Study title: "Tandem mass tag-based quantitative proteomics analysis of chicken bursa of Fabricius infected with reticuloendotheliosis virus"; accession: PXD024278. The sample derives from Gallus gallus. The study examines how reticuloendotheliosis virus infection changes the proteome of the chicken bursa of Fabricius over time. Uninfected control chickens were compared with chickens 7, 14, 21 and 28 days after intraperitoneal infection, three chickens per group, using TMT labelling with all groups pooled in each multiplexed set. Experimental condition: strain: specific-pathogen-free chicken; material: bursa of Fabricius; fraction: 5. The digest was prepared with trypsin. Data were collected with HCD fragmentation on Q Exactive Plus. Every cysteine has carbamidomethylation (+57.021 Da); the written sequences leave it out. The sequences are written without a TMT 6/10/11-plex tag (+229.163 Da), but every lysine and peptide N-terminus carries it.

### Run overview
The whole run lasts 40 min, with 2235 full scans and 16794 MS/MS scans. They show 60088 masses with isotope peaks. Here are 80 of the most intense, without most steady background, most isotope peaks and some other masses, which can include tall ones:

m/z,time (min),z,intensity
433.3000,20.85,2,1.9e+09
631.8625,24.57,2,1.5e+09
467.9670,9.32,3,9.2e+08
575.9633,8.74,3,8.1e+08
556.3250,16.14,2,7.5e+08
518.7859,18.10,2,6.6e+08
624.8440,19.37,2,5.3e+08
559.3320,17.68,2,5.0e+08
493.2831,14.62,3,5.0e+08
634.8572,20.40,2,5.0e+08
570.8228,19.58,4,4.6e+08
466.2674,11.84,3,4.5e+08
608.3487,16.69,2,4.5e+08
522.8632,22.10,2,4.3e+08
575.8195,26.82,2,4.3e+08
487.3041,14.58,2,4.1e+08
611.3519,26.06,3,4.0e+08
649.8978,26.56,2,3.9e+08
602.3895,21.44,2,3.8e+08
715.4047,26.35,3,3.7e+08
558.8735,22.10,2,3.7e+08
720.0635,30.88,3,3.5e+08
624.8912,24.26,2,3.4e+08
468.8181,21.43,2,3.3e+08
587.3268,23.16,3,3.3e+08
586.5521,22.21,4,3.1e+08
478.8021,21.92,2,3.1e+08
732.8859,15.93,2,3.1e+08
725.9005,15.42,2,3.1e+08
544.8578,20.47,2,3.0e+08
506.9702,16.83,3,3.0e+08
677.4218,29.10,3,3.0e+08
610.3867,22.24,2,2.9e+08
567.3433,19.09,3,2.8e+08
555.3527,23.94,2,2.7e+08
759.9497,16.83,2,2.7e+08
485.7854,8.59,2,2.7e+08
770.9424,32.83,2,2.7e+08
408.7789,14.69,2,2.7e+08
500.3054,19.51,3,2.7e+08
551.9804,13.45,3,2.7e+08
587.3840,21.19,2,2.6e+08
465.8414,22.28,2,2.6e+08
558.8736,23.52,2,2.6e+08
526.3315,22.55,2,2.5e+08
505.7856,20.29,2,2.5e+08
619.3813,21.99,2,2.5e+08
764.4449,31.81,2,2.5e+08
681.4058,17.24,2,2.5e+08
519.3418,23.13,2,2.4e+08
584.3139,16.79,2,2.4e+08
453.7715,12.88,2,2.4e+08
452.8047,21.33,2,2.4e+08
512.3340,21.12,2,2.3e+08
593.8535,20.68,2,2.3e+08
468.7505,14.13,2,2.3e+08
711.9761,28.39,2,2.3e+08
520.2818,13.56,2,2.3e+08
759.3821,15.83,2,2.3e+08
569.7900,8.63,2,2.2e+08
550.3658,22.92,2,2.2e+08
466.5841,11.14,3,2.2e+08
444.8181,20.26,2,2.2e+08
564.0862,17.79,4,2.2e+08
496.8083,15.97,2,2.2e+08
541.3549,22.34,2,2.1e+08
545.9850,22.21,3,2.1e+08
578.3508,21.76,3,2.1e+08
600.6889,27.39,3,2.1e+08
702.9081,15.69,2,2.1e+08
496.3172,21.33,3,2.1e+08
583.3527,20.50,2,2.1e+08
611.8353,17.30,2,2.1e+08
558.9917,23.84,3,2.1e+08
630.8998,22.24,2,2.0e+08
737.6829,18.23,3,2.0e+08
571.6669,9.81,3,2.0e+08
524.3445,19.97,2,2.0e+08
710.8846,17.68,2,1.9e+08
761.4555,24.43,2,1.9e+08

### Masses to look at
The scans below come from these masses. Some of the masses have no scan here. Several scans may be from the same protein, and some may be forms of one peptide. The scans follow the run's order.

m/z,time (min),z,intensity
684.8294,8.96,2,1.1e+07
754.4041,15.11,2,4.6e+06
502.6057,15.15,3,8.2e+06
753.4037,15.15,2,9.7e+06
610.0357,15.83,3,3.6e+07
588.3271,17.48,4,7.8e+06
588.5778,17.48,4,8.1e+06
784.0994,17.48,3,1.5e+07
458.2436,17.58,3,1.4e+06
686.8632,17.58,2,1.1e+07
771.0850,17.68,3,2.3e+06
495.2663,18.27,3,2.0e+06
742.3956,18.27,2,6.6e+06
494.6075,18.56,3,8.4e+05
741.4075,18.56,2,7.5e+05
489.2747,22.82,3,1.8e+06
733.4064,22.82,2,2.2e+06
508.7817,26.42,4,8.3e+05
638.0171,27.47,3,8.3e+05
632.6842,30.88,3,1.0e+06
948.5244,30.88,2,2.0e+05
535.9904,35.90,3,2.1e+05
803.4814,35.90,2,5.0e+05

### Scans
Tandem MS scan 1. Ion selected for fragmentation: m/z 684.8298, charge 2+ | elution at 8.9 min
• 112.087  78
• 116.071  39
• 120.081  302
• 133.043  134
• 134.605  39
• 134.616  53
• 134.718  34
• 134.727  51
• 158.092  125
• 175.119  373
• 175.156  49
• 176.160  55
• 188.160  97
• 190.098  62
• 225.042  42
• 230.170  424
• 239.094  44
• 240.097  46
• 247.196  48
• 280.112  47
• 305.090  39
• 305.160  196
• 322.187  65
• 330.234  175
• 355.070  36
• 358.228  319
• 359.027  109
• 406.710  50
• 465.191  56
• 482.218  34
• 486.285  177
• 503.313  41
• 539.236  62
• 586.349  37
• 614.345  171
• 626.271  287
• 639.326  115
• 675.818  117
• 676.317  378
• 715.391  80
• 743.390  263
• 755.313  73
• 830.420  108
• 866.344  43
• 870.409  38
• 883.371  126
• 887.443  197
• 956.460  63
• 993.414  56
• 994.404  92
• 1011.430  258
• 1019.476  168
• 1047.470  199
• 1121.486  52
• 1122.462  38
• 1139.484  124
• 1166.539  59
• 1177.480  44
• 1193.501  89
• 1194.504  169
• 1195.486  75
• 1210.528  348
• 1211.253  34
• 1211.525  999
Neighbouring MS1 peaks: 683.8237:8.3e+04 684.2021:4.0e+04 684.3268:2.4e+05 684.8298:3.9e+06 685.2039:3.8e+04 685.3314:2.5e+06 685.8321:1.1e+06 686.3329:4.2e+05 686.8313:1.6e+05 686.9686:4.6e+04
Fragment annotation:
175.119	y1 +R
322.187	y2 +F
482.218	y3 +C
539.236	y4 +G
626.271	y5 +S
755.313	y6 +E
883.371	y7 +Q
1011.430	y8 +Q
358.228	b1 +Q
486.285	b2 +Q
614.345	b3 +Q
743.390	b4 +E
830.420	b5 +S
887.443	b6 +G
1047.470	b7 +C
158.092	y1-NH3
305.160	y2-NH3
465.191	y3-NH3
866.344	y7-NH3
993.414	y8-H2O
994.404	y8-NH3
870.409	b6-NH3
330.234	a1
586.349	a3
715.391	a4
1019.476	a7
675.818	precursor-H2O^2+
676.317	precursor-NH3^2+
305.090	internal SGC
112.087	imm(R-NH3)
120.081	imm(F)
133.043	imm(C(cam))
230.170	cleaved tag
Rank 1: QQQESGCFR 99%
Protein: Alpha-2-macroglobulin-like protein 1 (A2ML4, A0A8V1A5K3)

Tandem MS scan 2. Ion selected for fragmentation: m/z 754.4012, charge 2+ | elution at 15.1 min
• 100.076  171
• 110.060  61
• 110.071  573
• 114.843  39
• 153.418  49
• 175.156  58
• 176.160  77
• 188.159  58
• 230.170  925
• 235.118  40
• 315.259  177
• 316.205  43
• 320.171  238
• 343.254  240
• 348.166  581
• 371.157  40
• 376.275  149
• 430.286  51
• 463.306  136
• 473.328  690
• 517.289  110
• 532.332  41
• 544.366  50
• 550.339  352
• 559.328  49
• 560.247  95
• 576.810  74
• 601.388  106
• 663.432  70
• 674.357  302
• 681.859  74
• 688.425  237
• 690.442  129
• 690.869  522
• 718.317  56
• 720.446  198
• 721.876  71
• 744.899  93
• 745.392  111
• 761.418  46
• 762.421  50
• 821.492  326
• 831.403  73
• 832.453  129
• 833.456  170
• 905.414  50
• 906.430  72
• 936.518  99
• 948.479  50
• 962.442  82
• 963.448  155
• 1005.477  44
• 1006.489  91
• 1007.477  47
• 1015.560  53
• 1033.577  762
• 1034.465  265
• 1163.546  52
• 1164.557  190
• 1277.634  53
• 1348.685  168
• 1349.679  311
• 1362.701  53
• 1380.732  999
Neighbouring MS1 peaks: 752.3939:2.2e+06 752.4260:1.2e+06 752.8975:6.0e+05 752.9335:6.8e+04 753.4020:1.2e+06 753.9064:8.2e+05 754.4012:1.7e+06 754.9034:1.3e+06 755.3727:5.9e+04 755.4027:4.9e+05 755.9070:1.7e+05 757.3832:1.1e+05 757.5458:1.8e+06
Fragment annotation:
376.275	y1 +K
473.328	y2 +P
544.366	y3 +A
601.388	y4 +G
761.418	y5 +C
832.453	y6 +A
1163.546	y9 +SED
343.254	b1 +I
430.286	b2 +S
559.328	b3 +E
674.357	b4 +D
745.392	b5 +A
962.442	b7 +CG
315.259	a1
230.170	cleaved tag
762.421	y5 isotope
833.456	y6 isotope
963.448	b7 isotope
1164.557	y9 isotope
Rank 1: ISEDACGAPK with an M+2 precursor 90%
Protein: Complement component 4 binding protein, membrane (C4BPM, A0A8V1A2Q9)

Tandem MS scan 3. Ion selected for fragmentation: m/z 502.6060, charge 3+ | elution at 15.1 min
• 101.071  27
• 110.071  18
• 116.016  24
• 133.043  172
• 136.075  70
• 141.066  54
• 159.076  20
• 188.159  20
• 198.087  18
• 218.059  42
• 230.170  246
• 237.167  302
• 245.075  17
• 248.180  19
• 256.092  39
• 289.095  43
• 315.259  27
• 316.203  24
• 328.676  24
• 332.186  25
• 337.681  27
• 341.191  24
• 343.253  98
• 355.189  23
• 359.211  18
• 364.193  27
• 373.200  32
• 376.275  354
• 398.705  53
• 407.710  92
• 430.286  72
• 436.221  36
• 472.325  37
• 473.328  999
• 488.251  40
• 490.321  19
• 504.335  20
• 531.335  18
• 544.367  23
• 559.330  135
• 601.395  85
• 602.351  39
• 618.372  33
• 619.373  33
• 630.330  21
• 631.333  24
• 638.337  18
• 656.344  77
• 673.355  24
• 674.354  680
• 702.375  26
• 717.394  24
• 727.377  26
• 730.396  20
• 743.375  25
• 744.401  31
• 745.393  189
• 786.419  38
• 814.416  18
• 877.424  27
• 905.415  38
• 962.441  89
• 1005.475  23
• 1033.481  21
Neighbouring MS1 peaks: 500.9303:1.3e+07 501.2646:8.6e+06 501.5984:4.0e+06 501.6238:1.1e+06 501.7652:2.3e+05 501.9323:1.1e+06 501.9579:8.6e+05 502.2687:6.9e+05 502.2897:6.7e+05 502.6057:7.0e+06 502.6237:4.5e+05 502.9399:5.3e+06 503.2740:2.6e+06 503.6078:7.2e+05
Fragment annotation:
376.275	y1 +K
473.328	y2 +P
237.167	y2^2+
544.367	y3 +A
343.253	b1 +I
430.286	b2 +S
559.330	b3 +E
674.354	b4 +D
745.393	b5 +A
905.415	b6 +C
962.441	b7 +G
1033.481	b8 +A
656.344	b4-H2O
727.377	b5-H2O
315.259	a1
531.335	a3
717.394	a5
877.424	a6
218.059	internal CG
245.075	internal ED
289.095	internal ACG
133.043	imm(C(cam))
230.170	cleaved tag
Rank 1: ISEDACGAPK 99%
Protein: Complement component 4 binding protein, membrane (C4BPM, A0A8V1A2Q9)

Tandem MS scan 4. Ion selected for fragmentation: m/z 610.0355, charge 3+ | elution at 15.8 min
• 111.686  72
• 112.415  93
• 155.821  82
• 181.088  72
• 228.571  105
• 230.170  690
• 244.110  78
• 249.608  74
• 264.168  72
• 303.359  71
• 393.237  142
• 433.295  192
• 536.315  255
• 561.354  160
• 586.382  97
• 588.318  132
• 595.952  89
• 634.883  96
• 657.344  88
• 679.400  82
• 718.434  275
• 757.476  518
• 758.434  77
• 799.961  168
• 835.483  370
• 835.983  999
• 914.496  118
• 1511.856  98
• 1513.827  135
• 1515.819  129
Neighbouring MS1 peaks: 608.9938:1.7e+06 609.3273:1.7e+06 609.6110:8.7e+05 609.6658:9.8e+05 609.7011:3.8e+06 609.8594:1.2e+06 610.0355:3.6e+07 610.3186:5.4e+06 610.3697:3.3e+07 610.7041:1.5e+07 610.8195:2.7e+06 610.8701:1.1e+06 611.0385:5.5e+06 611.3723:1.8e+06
Fragment annotation:
433.295	y2 +GK
561.354	y3 +Q
757.476	y5 +PV
586.382	y7^2+ +GK
718.434	y9^2+ +TY
393.237	b1 +Y
657.344	b3 +TY
536.315	b5^2+ +GK
679.400	internal TYGK
230.170	cleaved tag
Rank 1: YTYGKPVQGK 99%
Protein: Alpha-2-macroglobulin-like protein 1 (A2ML4, A0A8V1A5K3)

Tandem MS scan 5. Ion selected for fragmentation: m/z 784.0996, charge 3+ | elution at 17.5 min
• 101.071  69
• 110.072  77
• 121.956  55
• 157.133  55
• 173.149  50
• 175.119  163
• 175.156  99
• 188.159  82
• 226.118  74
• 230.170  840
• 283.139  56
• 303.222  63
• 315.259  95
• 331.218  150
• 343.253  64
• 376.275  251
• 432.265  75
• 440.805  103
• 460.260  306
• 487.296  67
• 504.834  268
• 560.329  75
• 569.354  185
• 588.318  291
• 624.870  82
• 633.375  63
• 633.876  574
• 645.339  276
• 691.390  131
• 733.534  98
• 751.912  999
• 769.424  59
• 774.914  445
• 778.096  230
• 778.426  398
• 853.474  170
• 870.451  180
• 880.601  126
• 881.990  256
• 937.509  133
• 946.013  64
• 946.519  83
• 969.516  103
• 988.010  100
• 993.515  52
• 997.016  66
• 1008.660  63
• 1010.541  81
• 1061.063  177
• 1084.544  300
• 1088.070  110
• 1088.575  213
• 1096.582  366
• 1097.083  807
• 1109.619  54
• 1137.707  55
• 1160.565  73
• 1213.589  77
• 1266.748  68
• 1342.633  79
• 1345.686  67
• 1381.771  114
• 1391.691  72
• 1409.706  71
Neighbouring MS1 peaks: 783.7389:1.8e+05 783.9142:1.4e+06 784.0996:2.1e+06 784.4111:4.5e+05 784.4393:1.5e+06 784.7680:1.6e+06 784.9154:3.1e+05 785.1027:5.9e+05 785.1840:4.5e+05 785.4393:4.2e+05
Fragment annotation:
376.275	y1 +K
733.534	y2 +K
880.601	y3 +F
440.805	y3^2+
1008.660	y4 +Q
504.834	y4^2+
1137.707	y5 +E
569.354	y5^2+
1266.748	y6 +E
633.876	y6^2+
1381.771	y7 +D
691.390	y7^2+
853.474	y10^2+ +PQV
881.990	y11^2+ +G
946.013	y12^2+ +Q
1010.541	y13^2+ +E
331.218	b1 +T
460.260	b2 +E
588.318	b3 +Q
645.339	b4 +G
870.451	b6 +PQ
969.516	b7 +V
1084.544	b8 +D
1213.589	b9 +E
1342.633	b10 +E
988.010	b13^2+ +QFK
624.870	y6-H2O^2+
937.509	y12-NH3^2+
303.222	a1
432.265	a2
560.329	a3
778.096	precursor-H2O^3+
778.426	precursor-NH3^3+
226.118	internal PQ
283.139	internal QGP
101.071	imm(Q)
230.170	cleaved tag
946.519	y12^2+ isotope
Rank 1: TEQGPQVDEEQFKK 99%
Protein: aldehyde dehydrogenase (NAD(+)) (ALDH2, A0A8V1ABW8)

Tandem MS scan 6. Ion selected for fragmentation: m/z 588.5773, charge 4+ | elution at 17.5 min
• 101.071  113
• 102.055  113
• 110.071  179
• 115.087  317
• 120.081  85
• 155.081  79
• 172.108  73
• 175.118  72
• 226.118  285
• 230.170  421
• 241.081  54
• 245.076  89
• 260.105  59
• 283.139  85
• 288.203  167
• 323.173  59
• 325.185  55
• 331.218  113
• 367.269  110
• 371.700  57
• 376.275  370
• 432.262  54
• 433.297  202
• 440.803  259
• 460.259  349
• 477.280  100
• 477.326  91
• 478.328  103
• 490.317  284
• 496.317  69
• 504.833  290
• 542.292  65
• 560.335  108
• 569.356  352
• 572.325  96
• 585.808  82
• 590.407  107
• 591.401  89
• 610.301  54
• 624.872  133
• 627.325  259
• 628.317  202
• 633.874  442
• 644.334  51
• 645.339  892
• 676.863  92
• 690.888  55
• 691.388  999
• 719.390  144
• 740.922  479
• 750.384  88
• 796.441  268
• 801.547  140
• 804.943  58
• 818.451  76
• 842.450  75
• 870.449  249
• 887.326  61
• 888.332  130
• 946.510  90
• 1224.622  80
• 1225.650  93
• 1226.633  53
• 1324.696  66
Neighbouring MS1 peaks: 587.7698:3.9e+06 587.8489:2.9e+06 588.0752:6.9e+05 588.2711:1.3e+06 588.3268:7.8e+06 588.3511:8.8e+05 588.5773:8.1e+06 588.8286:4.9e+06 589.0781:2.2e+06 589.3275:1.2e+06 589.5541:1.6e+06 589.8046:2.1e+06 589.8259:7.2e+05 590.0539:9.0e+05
Fragment annotation:
376.275	y1 +K
367.269	y2^2+ +K
440.803	y3^2+ +F
504.833	y4^2+ +Q
569.356	y5^2+ +E
633.874	y6^2+ +E
691.388	y7^2+ +D
740.922	y8^2+ +V
331.218	b1 +T
460.259	b2 +E
645.339	b4 +QG
870.449	b6 +PQ
496.317	y4-NH3^2+
624.872	y6-H2O^2+
796.441	y9-NH3^2+
627.325	b4-H2O
628.317	b4-NH3
432.262	a2
842.450	a6
155.081	internal GP
226.118	internal PQ
245.076	internal DE
283.139	internal QGP
325.185	internal PQV
101.071	imm(Q)
102.055	imm(E)
120.081	imm(F)
230.170	cleaved tag
Rank 1: TEQGPQVDEEQFKK with an M+1 precursor 99%
Protein: aldehyde dehydrogenase (NAD(+)) (ALDH2, A0A8V1ABW8)

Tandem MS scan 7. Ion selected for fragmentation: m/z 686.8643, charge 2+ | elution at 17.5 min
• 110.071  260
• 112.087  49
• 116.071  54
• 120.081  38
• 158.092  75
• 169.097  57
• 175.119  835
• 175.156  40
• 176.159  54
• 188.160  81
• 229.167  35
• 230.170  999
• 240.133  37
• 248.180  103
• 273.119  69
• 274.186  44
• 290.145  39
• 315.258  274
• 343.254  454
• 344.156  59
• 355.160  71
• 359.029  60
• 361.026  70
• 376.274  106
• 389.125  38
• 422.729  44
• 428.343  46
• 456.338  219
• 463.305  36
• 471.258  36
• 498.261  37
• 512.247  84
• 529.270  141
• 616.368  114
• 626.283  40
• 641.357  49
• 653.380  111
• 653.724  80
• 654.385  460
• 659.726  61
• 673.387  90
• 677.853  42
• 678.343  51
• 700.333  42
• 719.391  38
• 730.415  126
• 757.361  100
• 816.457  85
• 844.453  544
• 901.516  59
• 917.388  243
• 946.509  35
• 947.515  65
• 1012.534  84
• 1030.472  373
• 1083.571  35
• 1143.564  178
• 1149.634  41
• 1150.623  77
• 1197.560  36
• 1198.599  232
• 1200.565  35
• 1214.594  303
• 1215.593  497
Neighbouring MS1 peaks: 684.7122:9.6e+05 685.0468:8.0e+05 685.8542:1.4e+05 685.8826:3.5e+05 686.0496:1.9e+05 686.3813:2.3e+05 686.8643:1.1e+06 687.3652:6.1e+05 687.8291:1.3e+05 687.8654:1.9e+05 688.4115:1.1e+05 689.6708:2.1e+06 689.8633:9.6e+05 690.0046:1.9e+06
Fragment annotation:
175.119	y1 +R
290.145	y2 +D
529.270	y5 +PAA
700.333	y7 +GN
757.361	y8 +G
917.388	y9 +C
1030.472	y10 +L
343.254	b1 +L
456.338	b2 +L
616.368	b3 +C
673.387	b4 +G
730.415	b5 +G
844.453	b6 +N
1012.534	b8 +PA
1083.571	b9 +A
1198.599	b10 +D
158.092	y1-NH3
273.119	y2-NH3
344.156	y3-NH3
512.247	y5-NH3
626.283	y6-NH3
315.258	a1
428.343	a2
816.457	a6
677.853	precursor-H2O^2+
678.343	precursor-NH3^2+
169.097	internal PA
240.133	internal PAA
355.160	internal PAAD
389.125	internal CGGN
112.087	imm(R-NH3)
230.170	cleaved tag
Rank 1: LLCGGNPAADR 99%
Protein: aldehyde dehydrogenase (NAD(+)) (ALDH2, A0A8V1ABW8)

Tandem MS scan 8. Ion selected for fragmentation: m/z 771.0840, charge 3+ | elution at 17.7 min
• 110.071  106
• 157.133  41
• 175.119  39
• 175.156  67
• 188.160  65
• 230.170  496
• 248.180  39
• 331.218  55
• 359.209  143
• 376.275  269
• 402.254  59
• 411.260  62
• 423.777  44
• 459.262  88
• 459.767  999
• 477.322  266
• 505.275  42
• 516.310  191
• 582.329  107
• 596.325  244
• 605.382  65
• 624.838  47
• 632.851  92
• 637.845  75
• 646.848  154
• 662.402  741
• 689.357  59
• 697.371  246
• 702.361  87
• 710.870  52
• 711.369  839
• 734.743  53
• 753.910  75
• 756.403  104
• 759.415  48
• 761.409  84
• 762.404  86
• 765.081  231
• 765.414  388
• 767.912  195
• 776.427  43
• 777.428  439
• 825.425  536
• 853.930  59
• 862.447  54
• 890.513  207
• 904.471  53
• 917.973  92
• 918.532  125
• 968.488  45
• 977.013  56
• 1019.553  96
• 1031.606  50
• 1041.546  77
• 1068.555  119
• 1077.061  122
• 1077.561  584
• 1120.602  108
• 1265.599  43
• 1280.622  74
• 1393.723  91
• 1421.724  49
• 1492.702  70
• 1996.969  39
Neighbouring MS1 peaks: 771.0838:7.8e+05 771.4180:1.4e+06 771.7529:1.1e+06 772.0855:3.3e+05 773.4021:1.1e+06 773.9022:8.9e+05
Fragment annotation:
376.275	y1 +K
477.322	y2 +T
605.382	y3 +Q
662.402	y4 +G
777.428	y5 +D
890.513	y6 +I
1019.553	y7 +E
1120.602	y8 +T
1280.622	y9 +C
1393.723	y10 +I
977.013	y13^2+ +SKD
359.209	b1 +E
402.254	b3^2+ +SK
918.532	b4 +D
459.767	b4^2+
1031.606	b5 +I
516.310	b5^2+
596.325	b6^2+ +C
646.848	b7^2+ +T
1421.724	b8 +E
711.369	b8^2+
767.912	b9^2+ +I
825.425	b10^2+ +D
853.930	b11^2+ +G
917.973	b12^2+ +Q
968.488	b13^2+ +T
759.415	y5-H2O
637.845	b7-H2O^2+
702.361	b8-H2O^2+
331.218	a1
765.081	precursor-H2O^3+
765.414	precursor-NH3^3+
230.170	cleaved tag
Rank 1: ESKDICTEIDGQTK 99%
Protein: Alpha-2-macroglobulin-like protein 1 (A2ML4, A0A8V1A5K3)

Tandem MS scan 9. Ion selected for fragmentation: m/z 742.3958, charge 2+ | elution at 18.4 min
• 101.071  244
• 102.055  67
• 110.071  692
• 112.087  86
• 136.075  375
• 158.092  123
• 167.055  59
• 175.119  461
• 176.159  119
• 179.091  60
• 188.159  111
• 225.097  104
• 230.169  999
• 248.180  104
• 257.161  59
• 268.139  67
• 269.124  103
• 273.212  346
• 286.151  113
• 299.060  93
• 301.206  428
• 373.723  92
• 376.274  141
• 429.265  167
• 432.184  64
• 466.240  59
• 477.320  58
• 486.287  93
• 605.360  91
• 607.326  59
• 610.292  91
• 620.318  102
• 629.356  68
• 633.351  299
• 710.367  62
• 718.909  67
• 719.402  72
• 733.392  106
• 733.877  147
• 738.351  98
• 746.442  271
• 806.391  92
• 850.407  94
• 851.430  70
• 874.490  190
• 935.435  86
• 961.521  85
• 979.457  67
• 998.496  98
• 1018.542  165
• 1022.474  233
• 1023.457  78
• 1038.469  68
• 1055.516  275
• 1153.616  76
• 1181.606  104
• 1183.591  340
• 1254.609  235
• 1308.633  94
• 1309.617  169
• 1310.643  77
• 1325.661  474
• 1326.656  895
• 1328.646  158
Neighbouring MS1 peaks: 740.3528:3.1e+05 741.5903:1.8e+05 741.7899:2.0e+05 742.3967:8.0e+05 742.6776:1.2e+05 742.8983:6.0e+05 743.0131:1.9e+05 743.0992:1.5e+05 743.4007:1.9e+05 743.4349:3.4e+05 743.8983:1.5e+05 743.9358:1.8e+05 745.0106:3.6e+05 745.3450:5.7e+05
Fragment annotation:
175.119	y1 +R
466.240	y3 +YQ
610.292	y5 +SG
738.351	y6 +Q
851.430	y7 +L
998.496	y8 +F
1055.516	y9 +G
1183.591	y10 +Q
301.206	b1 +A
429.265	b2 +Q
486.287	b3 +G
633.351	b4 +F
746.442	b5 +L
874.490	b6 +Q
961.521	b7 +S
1018.542	b8 +G
1181.606	b9 +Y
158.092	y1-NH3
286.151	y2-NH3
273.212	a1
605.360	a4
1153.616	a9
733.392	precursor-H2O^2+
733.877	precursor-NH3^2+
101.071	imm(Q)
112.087	imm(R-NH3)
136.075	imm(Y)
230.169	cleaved tag
Rank 1: AQGFLQSGYQR 99%
Protein: Alpha-2-macroglobulin-like protein 1 (A2ML4, A0A8V1A5K3)

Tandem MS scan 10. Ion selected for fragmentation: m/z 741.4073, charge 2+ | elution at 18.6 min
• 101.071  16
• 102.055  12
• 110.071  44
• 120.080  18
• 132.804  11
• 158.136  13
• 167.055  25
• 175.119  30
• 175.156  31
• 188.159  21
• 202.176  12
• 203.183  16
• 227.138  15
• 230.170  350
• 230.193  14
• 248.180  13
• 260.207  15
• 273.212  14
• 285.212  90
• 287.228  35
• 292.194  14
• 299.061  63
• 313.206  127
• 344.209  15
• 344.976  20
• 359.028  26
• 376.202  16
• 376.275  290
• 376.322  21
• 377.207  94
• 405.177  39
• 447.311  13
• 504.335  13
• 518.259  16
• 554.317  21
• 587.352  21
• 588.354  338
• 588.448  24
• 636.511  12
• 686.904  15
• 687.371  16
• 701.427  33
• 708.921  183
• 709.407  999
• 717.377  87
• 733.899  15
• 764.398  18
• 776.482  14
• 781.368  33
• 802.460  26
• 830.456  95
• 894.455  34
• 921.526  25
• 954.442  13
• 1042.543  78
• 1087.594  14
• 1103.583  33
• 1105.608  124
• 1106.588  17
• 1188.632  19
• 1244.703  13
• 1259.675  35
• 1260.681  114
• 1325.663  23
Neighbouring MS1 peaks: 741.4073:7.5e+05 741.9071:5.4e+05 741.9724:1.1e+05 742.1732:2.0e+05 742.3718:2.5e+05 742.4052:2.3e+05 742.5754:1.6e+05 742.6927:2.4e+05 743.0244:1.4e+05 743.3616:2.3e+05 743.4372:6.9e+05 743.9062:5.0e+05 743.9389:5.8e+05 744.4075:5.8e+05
Fragment annotation:
376.275	y1 +K
588.354	y3 +PD
701.427	y4 +I
921.526	y6 +GY
1105.608	y8 +PS
377.207	b1 +M(+15.99)
781.368	b5
894.455	b6 +I
1087.594	y8-H2O
717.377	b5-CH4SO
830.456	b6-CH4SO
1042.543	b8-CH4SO
709.407	precursor-CH4SO^2+
405.177	internal PSGY
518.259	internal PSGYI
230.170	cleaved tag
Rank 1: M(+15.99)PSGYIPDK 99%
Protein: Alpha-2-macroglobulin-like protein 1 (A2ML4, A0A8V1A5K3)

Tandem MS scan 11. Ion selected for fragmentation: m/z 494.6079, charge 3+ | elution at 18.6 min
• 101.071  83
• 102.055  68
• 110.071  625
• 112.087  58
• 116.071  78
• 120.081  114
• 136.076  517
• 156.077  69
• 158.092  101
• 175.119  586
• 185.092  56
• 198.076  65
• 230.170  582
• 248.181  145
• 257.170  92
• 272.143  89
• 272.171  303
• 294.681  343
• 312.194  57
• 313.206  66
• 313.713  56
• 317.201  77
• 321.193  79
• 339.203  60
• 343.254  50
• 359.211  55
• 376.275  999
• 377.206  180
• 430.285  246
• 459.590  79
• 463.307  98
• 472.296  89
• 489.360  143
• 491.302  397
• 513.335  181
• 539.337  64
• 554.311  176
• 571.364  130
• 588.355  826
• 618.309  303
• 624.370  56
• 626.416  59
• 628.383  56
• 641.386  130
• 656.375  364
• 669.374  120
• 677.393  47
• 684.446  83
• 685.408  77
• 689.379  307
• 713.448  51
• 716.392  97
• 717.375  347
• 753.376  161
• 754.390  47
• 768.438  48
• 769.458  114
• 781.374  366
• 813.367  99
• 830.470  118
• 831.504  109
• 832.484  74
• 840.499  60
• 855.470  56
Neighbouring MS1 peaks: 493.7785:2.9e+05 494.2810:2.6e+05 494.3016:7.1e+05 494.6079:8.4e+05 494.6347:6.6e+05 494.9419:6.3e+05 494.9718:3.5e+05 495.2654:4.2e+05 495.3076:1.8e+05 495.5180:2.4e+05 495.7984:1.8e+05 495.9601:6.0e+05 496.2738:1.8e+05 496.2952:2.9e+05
The same neutral mass as scan 10, in a different charge state and at about the same time. The peaks in common include scan 10's b1, b5, y1 and y3.
Fragment annotation:
376.275	y1 +K
491.302	y2 +D
588.355	y3 +P
294.681	y3^2+
377.206	b1 +M(+15.99)
618.309	b4 +PSG
781.374	b5 +Y
554.311	b4-CH4SO
717.375	b5-CH4SO
753.376	a5
136.076	imm(Y)
230.170	cleaved tag
Rank 1: M(+15.99)PSGYIPDK 99%
Protein: Alpha-2-macroglobulin-like protein 1 (A2ML4, A0A8V1A5K3)

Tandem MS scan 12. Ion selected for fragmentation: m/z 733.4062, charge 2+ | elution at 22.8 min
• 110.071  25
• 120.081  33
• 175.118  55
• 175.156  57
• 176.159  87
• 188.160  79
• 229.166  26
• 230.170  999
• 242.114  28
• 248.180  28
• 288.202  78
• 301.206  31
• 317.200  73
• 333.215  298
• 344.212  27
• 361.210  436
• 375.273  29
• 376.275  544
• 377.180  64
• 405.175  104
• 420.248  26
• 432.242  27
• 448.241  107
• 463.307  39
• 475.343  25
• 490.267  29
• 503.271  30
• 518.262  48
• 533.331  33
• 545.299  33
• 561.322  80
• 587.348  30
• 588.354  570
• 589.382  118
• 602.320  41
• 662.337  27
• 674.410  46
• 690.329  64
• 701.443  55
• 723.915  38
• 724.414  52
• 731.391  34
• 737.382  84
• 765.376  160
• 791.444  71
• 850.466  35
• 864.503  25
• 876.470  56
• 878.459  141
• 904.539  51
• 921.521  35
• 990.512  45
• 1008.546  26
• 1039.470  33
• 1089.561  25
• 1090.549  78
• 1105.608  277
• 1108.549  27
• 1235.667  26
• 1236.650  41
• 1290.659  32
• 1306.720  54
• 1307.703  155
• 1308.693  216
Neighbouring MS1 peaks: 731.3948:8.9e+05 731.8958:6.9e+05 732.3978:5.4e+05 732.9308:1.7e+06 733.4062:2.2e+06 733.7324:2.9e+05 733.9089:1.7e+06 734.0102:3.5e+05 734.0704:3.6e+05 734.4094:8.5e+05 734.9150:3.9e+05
Compared with scan 10, the neutral mass is about 16.00 Da lighter. Shared peaks include that scan's y1, y3, y4, y6 and y8. Moved by the same mass: that scan's b1 to 361.210, b5 to 765.376, b6 to 878.459.
Fragment annotation:
376.275	y1 +K
588.354	y3 +PD
701.443	y4 +I
864.503	y5 +Y
921.521	y6 +G
1008.546	y7 +S
1105.608	y8 +P
361.210	b1 +M
545.299	b3 +PS
602.320	b4 +G
765.376	b5 +Y
878.459	b6 +I
1090.549	b8 +PD
333.215	a1
737.382	a5
850.466	a6
724.414	precursor-H2O^2+
242.114	internal PSG
405.175	internal PSGY
518.262	internal PSGYI
230.170	cleaved tag
Rank 1: MPSGYIPDK 90%
Protein: Alpha-2-macroglobulin-like protein 1 (A2ML4, A0A8V1A5K3)

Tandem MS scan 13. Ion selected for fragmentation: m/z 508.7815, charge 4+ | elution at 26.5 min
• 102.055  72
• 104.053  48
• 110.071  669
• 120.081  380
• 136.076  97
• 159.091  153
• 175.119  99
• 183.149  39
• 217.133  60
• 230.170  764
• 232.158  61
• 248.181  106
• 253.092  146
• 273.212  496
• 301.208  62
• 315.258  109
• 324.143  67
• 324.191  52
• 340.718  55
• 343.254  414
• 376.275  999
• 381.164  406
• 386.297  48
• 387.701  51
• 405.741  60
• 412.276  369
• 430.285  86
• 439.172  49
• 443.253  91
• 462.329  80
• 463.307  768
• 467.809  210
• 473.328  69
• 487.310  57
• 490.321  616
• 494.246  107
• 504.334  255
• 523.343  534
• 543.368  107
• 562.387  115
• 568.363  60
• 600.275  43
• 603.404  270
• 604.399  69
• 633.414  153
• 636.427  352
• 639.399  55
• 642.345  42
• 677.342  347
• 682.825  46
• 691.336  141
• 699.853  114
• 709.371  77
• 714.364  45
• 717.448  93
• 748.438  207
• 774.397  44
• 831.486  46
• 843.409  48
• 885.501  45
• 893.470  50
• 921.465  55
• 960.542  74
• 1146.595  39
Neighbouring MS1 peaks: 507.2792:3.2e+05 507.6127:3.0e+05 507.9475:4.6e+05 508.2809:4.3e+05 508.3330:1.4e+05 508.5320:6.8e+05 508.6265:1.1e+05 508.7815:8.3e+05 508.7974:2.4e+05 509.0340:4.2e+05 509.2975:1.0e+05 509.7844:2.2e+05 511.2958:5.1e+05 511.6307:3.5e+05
Fragment annotation:
376.275	y1 +K
463.307	y2 +S
232.158	y2^2+
633.414	y4 +AV
748.438	y5 +D
885.501	y6 +H
443.253	y6^2+
343.254	b1 +I
490.321	b2 +F
603.404	b3 +I
717.448	b4 +N
831.486	b5 +N
960.542	b6 +E
642.345	b8^2+ +WH
699.853	b9^2+ +D
691.336	b9-NH3^2+
315.258	a1
462.329	a2
253.092	internal HD
324.143	internal WH
439.172	internal WHD
102.055	imm(E)
110.071	imm(H)
120.081	imm(F)
159.091	imm(W)
230.170	cleaved tag
Rank 1: IFINNEWHDAVSK with an M+1 precursor 99%
Protein: aldehyde dehydrogenase (NAD(+)) (ALDH2, A0A8V1ABW8)

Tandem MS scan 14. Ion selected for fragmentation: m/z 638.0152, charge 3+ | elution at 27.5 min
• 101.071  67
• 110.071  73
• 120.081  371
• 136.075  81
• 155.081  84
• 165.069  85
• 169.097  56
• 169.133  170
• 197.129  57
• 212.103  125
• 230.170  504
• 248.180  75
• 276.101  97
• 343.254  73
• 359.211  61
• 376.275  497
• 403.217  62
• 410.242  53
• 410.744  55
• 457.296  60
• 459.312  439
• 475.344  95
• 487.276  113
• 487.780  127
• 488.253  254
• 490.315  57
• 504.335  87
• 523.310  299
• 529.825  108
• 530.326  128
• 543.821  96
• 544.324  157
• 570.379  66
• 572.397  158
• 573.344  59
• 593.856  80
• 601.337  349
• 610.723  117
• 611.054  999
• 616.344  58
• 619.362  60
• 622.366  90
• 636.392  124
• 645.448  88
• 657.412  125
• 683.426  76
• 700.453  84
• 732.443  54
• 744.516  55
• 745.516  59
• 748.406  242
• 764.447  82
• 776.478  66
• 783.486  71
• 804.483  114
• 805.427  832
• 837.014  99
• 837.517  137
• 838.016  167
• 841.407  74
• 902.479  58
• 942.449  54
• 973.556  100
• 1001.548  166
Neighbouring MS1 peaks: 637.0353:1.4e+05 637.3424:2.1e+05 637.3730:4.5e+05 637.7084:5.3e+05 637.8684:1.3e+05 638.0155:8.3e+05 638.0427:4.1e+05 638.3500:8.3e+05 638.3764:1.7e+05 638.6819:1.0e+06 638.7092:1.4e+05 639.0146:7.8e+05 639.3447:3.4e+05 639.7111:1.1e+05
Fragment annotation:
376.275	y1 +K
523.310	y2 +M(+15.99)
636.392	y3 +I
764.447	y4 +Q
359.211	b1 +E
488.253	b2 +E
601.337	b3 +I
748.406	b4 +F
805.427	b5 +G
902.479	b6 +P
1001.548	b7 +V
459.312	y2-CH4SO
572.397	y3-CH4SO
619.362	y3-NH3
700.453	y4-CH4SO
573.344	a3
973.556	a7
101.071	imm(Q)
120.081	imm(F)
230.170	cleaved tag
Rank 1: EEIFGPVM(+15.99)QIM(+15.99)K 99%
Protein: aldehyde dehydrogenase (NAD(+)) (ALDH2, A0A8V1ABW8)

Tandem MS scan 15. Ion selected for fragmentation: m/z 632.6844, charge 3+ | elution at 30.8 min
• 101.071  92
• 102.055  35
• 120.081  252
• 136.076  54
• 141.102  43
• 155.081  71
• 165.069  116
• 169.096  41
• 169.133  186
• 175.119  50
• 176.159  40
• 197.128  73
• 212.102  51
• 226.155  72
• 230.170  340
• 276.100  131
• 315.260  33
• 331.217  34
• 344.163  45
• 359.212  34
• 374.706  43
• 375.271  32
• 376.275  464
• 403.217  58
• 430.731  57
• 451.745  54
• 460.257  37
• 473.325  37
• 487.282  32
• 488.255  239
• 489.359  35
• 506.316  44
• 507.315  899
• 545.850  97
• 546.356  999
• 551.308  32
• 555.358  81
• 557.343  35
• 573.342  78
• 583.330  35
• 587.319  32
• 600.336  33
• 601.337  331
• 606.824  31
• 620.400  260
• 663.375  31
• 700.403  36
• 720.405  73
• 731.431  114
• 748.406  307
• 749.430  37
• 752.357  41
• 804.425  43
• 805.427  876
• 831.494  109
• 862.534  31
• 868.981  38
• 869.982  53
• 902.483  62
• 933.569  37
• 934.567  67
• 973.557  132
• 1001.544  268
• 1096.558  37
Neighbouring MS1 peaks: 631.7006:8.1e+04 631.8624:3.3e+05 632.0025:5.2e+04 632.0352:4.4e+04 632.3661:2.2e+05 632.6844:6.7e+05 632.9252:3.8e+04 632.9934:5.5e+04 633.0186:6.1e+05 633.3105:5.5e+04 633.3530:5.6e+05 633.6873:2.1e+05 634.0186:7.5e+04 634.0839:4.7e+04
Against scan 14, this peptide measures about 15.99 Da lighter. Recurring here: that scan's b1, b2, b3, b4, b5, b6, b7 and y1. Moved by the same mass: that scan's y2 to 507.315, y3 to 620.400.
Fragment annotation:
376.275	y1 +K
507.315	y2 +M
620.400	y3 +I
359.212	b1 +E
488.255	b2 +E
601.337	b3 +I
748.406	b4 +F
805.427	b5 +G
902.483	b6 +P
1001.544	b7 +V
731.431	y4-NH3
831.494	y5-CH4SO
583.330	b3-H2O
331.217	a1
460.257	a2
573.342	a3
973.557	a7
155.081	internal GP
169.133	internal PV-CO
197.128	internal PV
276.100	internal M(+15.99)Q
344.163	internal PVM(+15.99)
101.071	imm(Q)
102.055	imm(E)
120.081	imm(F)
230.170	cleaved tag
Rank 1: EEIFGPVM(+15.99)QIMK 99%
Protein: aldehyde dehydrogenase (NAD(+)) (ALDH2, A0A8V1ABW8)

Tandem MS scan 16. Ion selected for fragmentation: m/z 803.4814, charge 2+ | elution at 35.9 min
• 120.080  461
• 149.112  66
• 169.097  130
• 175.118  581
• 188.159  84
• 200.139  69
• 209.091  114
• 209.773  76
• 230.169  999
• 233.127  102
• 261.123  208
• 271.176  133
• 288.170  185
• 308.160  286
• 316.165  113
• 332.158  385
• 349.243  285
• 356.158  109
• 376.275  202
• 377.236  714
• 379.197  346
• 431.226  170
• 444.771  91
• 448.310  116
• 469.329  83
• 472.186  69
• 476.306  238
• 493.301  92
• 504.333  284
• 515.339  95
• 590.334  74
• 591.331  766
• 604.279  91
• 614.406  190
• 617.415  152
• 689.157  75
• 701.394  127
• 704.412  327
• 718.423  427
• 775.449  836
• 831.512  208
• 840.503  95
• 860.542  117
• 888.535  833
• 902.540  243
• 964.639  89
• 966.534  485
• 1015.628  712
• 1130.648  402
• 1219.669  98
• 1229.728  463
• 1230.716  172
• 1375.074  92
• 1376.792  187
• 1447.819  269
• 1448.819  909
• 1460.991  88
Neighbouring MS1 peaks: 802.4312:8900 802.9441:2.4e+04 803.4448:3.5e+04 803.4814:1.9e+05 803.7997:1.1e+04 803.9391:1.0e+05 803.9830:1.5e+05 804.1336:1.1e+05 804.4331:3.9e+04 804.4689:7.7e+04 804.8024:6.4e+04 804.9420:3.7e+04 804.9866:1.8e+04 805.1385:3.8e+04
Fragment annotation:
175.118	y1 +R
718.423	y6
831.512	y7 +L
902.540	y8 +A
1015.628	y9 +L
1130.648	y10 +D
1229.728	y11 +V
377.236	b1 +F
476.306	b2 +V
591.331	b3 +D
704.412	b4 +L
775.449	b5 +A
888.535	b6 +L
1219.669	b9 +PYA
271.176	y2-NH3
701.394	y6-NH3
349.243	a1
448.310	a2
860.542	a6
233.127	internal PY-CO
261.123	internal PY
332.158	internal PYA
431.226	internal PYAV
120.080	imm(F)
230.169	cleaved tag
Rank 1: FVDLALPYAVIR 99%
Protein: Alpha-2-macroglobulin-like protein 1 (A2ML4, A0A8V1A5K3)

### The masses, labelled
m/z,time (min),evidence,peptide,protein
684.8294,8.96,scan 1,QQQESGCFR,A2ML4
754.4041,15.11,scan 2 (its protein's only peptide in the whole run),ISEDACGAPK with an M+2 precursor,C4BPM (rests on one peptide)
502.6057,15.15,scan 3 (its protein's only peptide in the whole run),ISEDACGAPK,C4BPM (rests on one peptide)
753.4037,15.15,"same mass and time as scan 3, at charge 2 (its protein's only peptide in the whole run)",ISEDACGAPK,C4BPM (rests on one peptide)
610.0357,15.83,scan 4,YTYGKPVQGK,A2ML4
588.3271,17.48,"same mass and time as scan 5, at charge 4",TEQGPQVDEEQFKK,ALDH2
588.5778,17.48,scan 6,TEQGPQVDEEQFKK with an M+1 precursor,ALDH2
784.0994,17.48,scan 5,TEQGPQVDEEQFKK,ALDH2
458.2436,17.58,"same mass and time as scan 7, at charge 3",LLCGGNPAADR,ALDH2
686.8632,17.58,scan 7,LLCGGNPAADR,ALDH2
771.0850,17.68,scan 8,ESKDICTEIDGQTK,A2ML4
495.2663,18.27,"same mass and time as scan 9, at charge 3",AQGFLQSGYQR,A2ML4
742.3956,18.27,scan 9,AQGFLQSGYQR,A2ML4
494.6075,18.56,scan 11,M(+15.99)PSGYIPDK,A2ML4
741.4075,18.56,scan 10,M(+15.99)PSGYIPDK,A2ML4
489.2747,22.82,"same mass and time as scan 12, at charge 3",MPSGYIPDK,A2ML4
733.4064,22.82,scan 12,MPSGYIPDK,A2ML4
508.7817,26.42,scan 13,IFINNEWHDAVSK with an M+1 precursor,ALDH2
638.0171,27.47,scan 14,EEIFGPVM(+15.99)QIM(+15.99)K,ALDH2
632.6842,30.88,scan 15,EEIFGPVM(+15.99)QIMK,ALDH2
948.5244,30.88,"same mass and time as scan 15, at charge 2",EEIFGPVM(+15.99)QIMK,ALDH2
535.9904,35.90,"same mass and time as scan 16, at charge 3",FVDLALPYAVIR,A2ML4
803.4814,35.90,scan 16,FVDLALPYAVIR,A2ML4

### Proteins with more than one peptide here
- Scans 1, 4, 8, 9, 10, 11, 12 and 16: 6 peptides of Alpha-2-macroglobulin-like protein 1 (A2ML4, A0A8V1A5K3). These scans cover residues 247-256, 276-289, 806-817, 1014-1024, 1081-1089 and 1380-1388 of its 1487 residues.
- Scans 5, 6, 7, 13, 14 and 15: 4 peptides of aldehyde dehydrogenase (NAD(+)) (ALDH2, A0A8V1ABW8). These scans cover residues 107-119, 424-437, 452-462 and 483-494 of its 585 residues.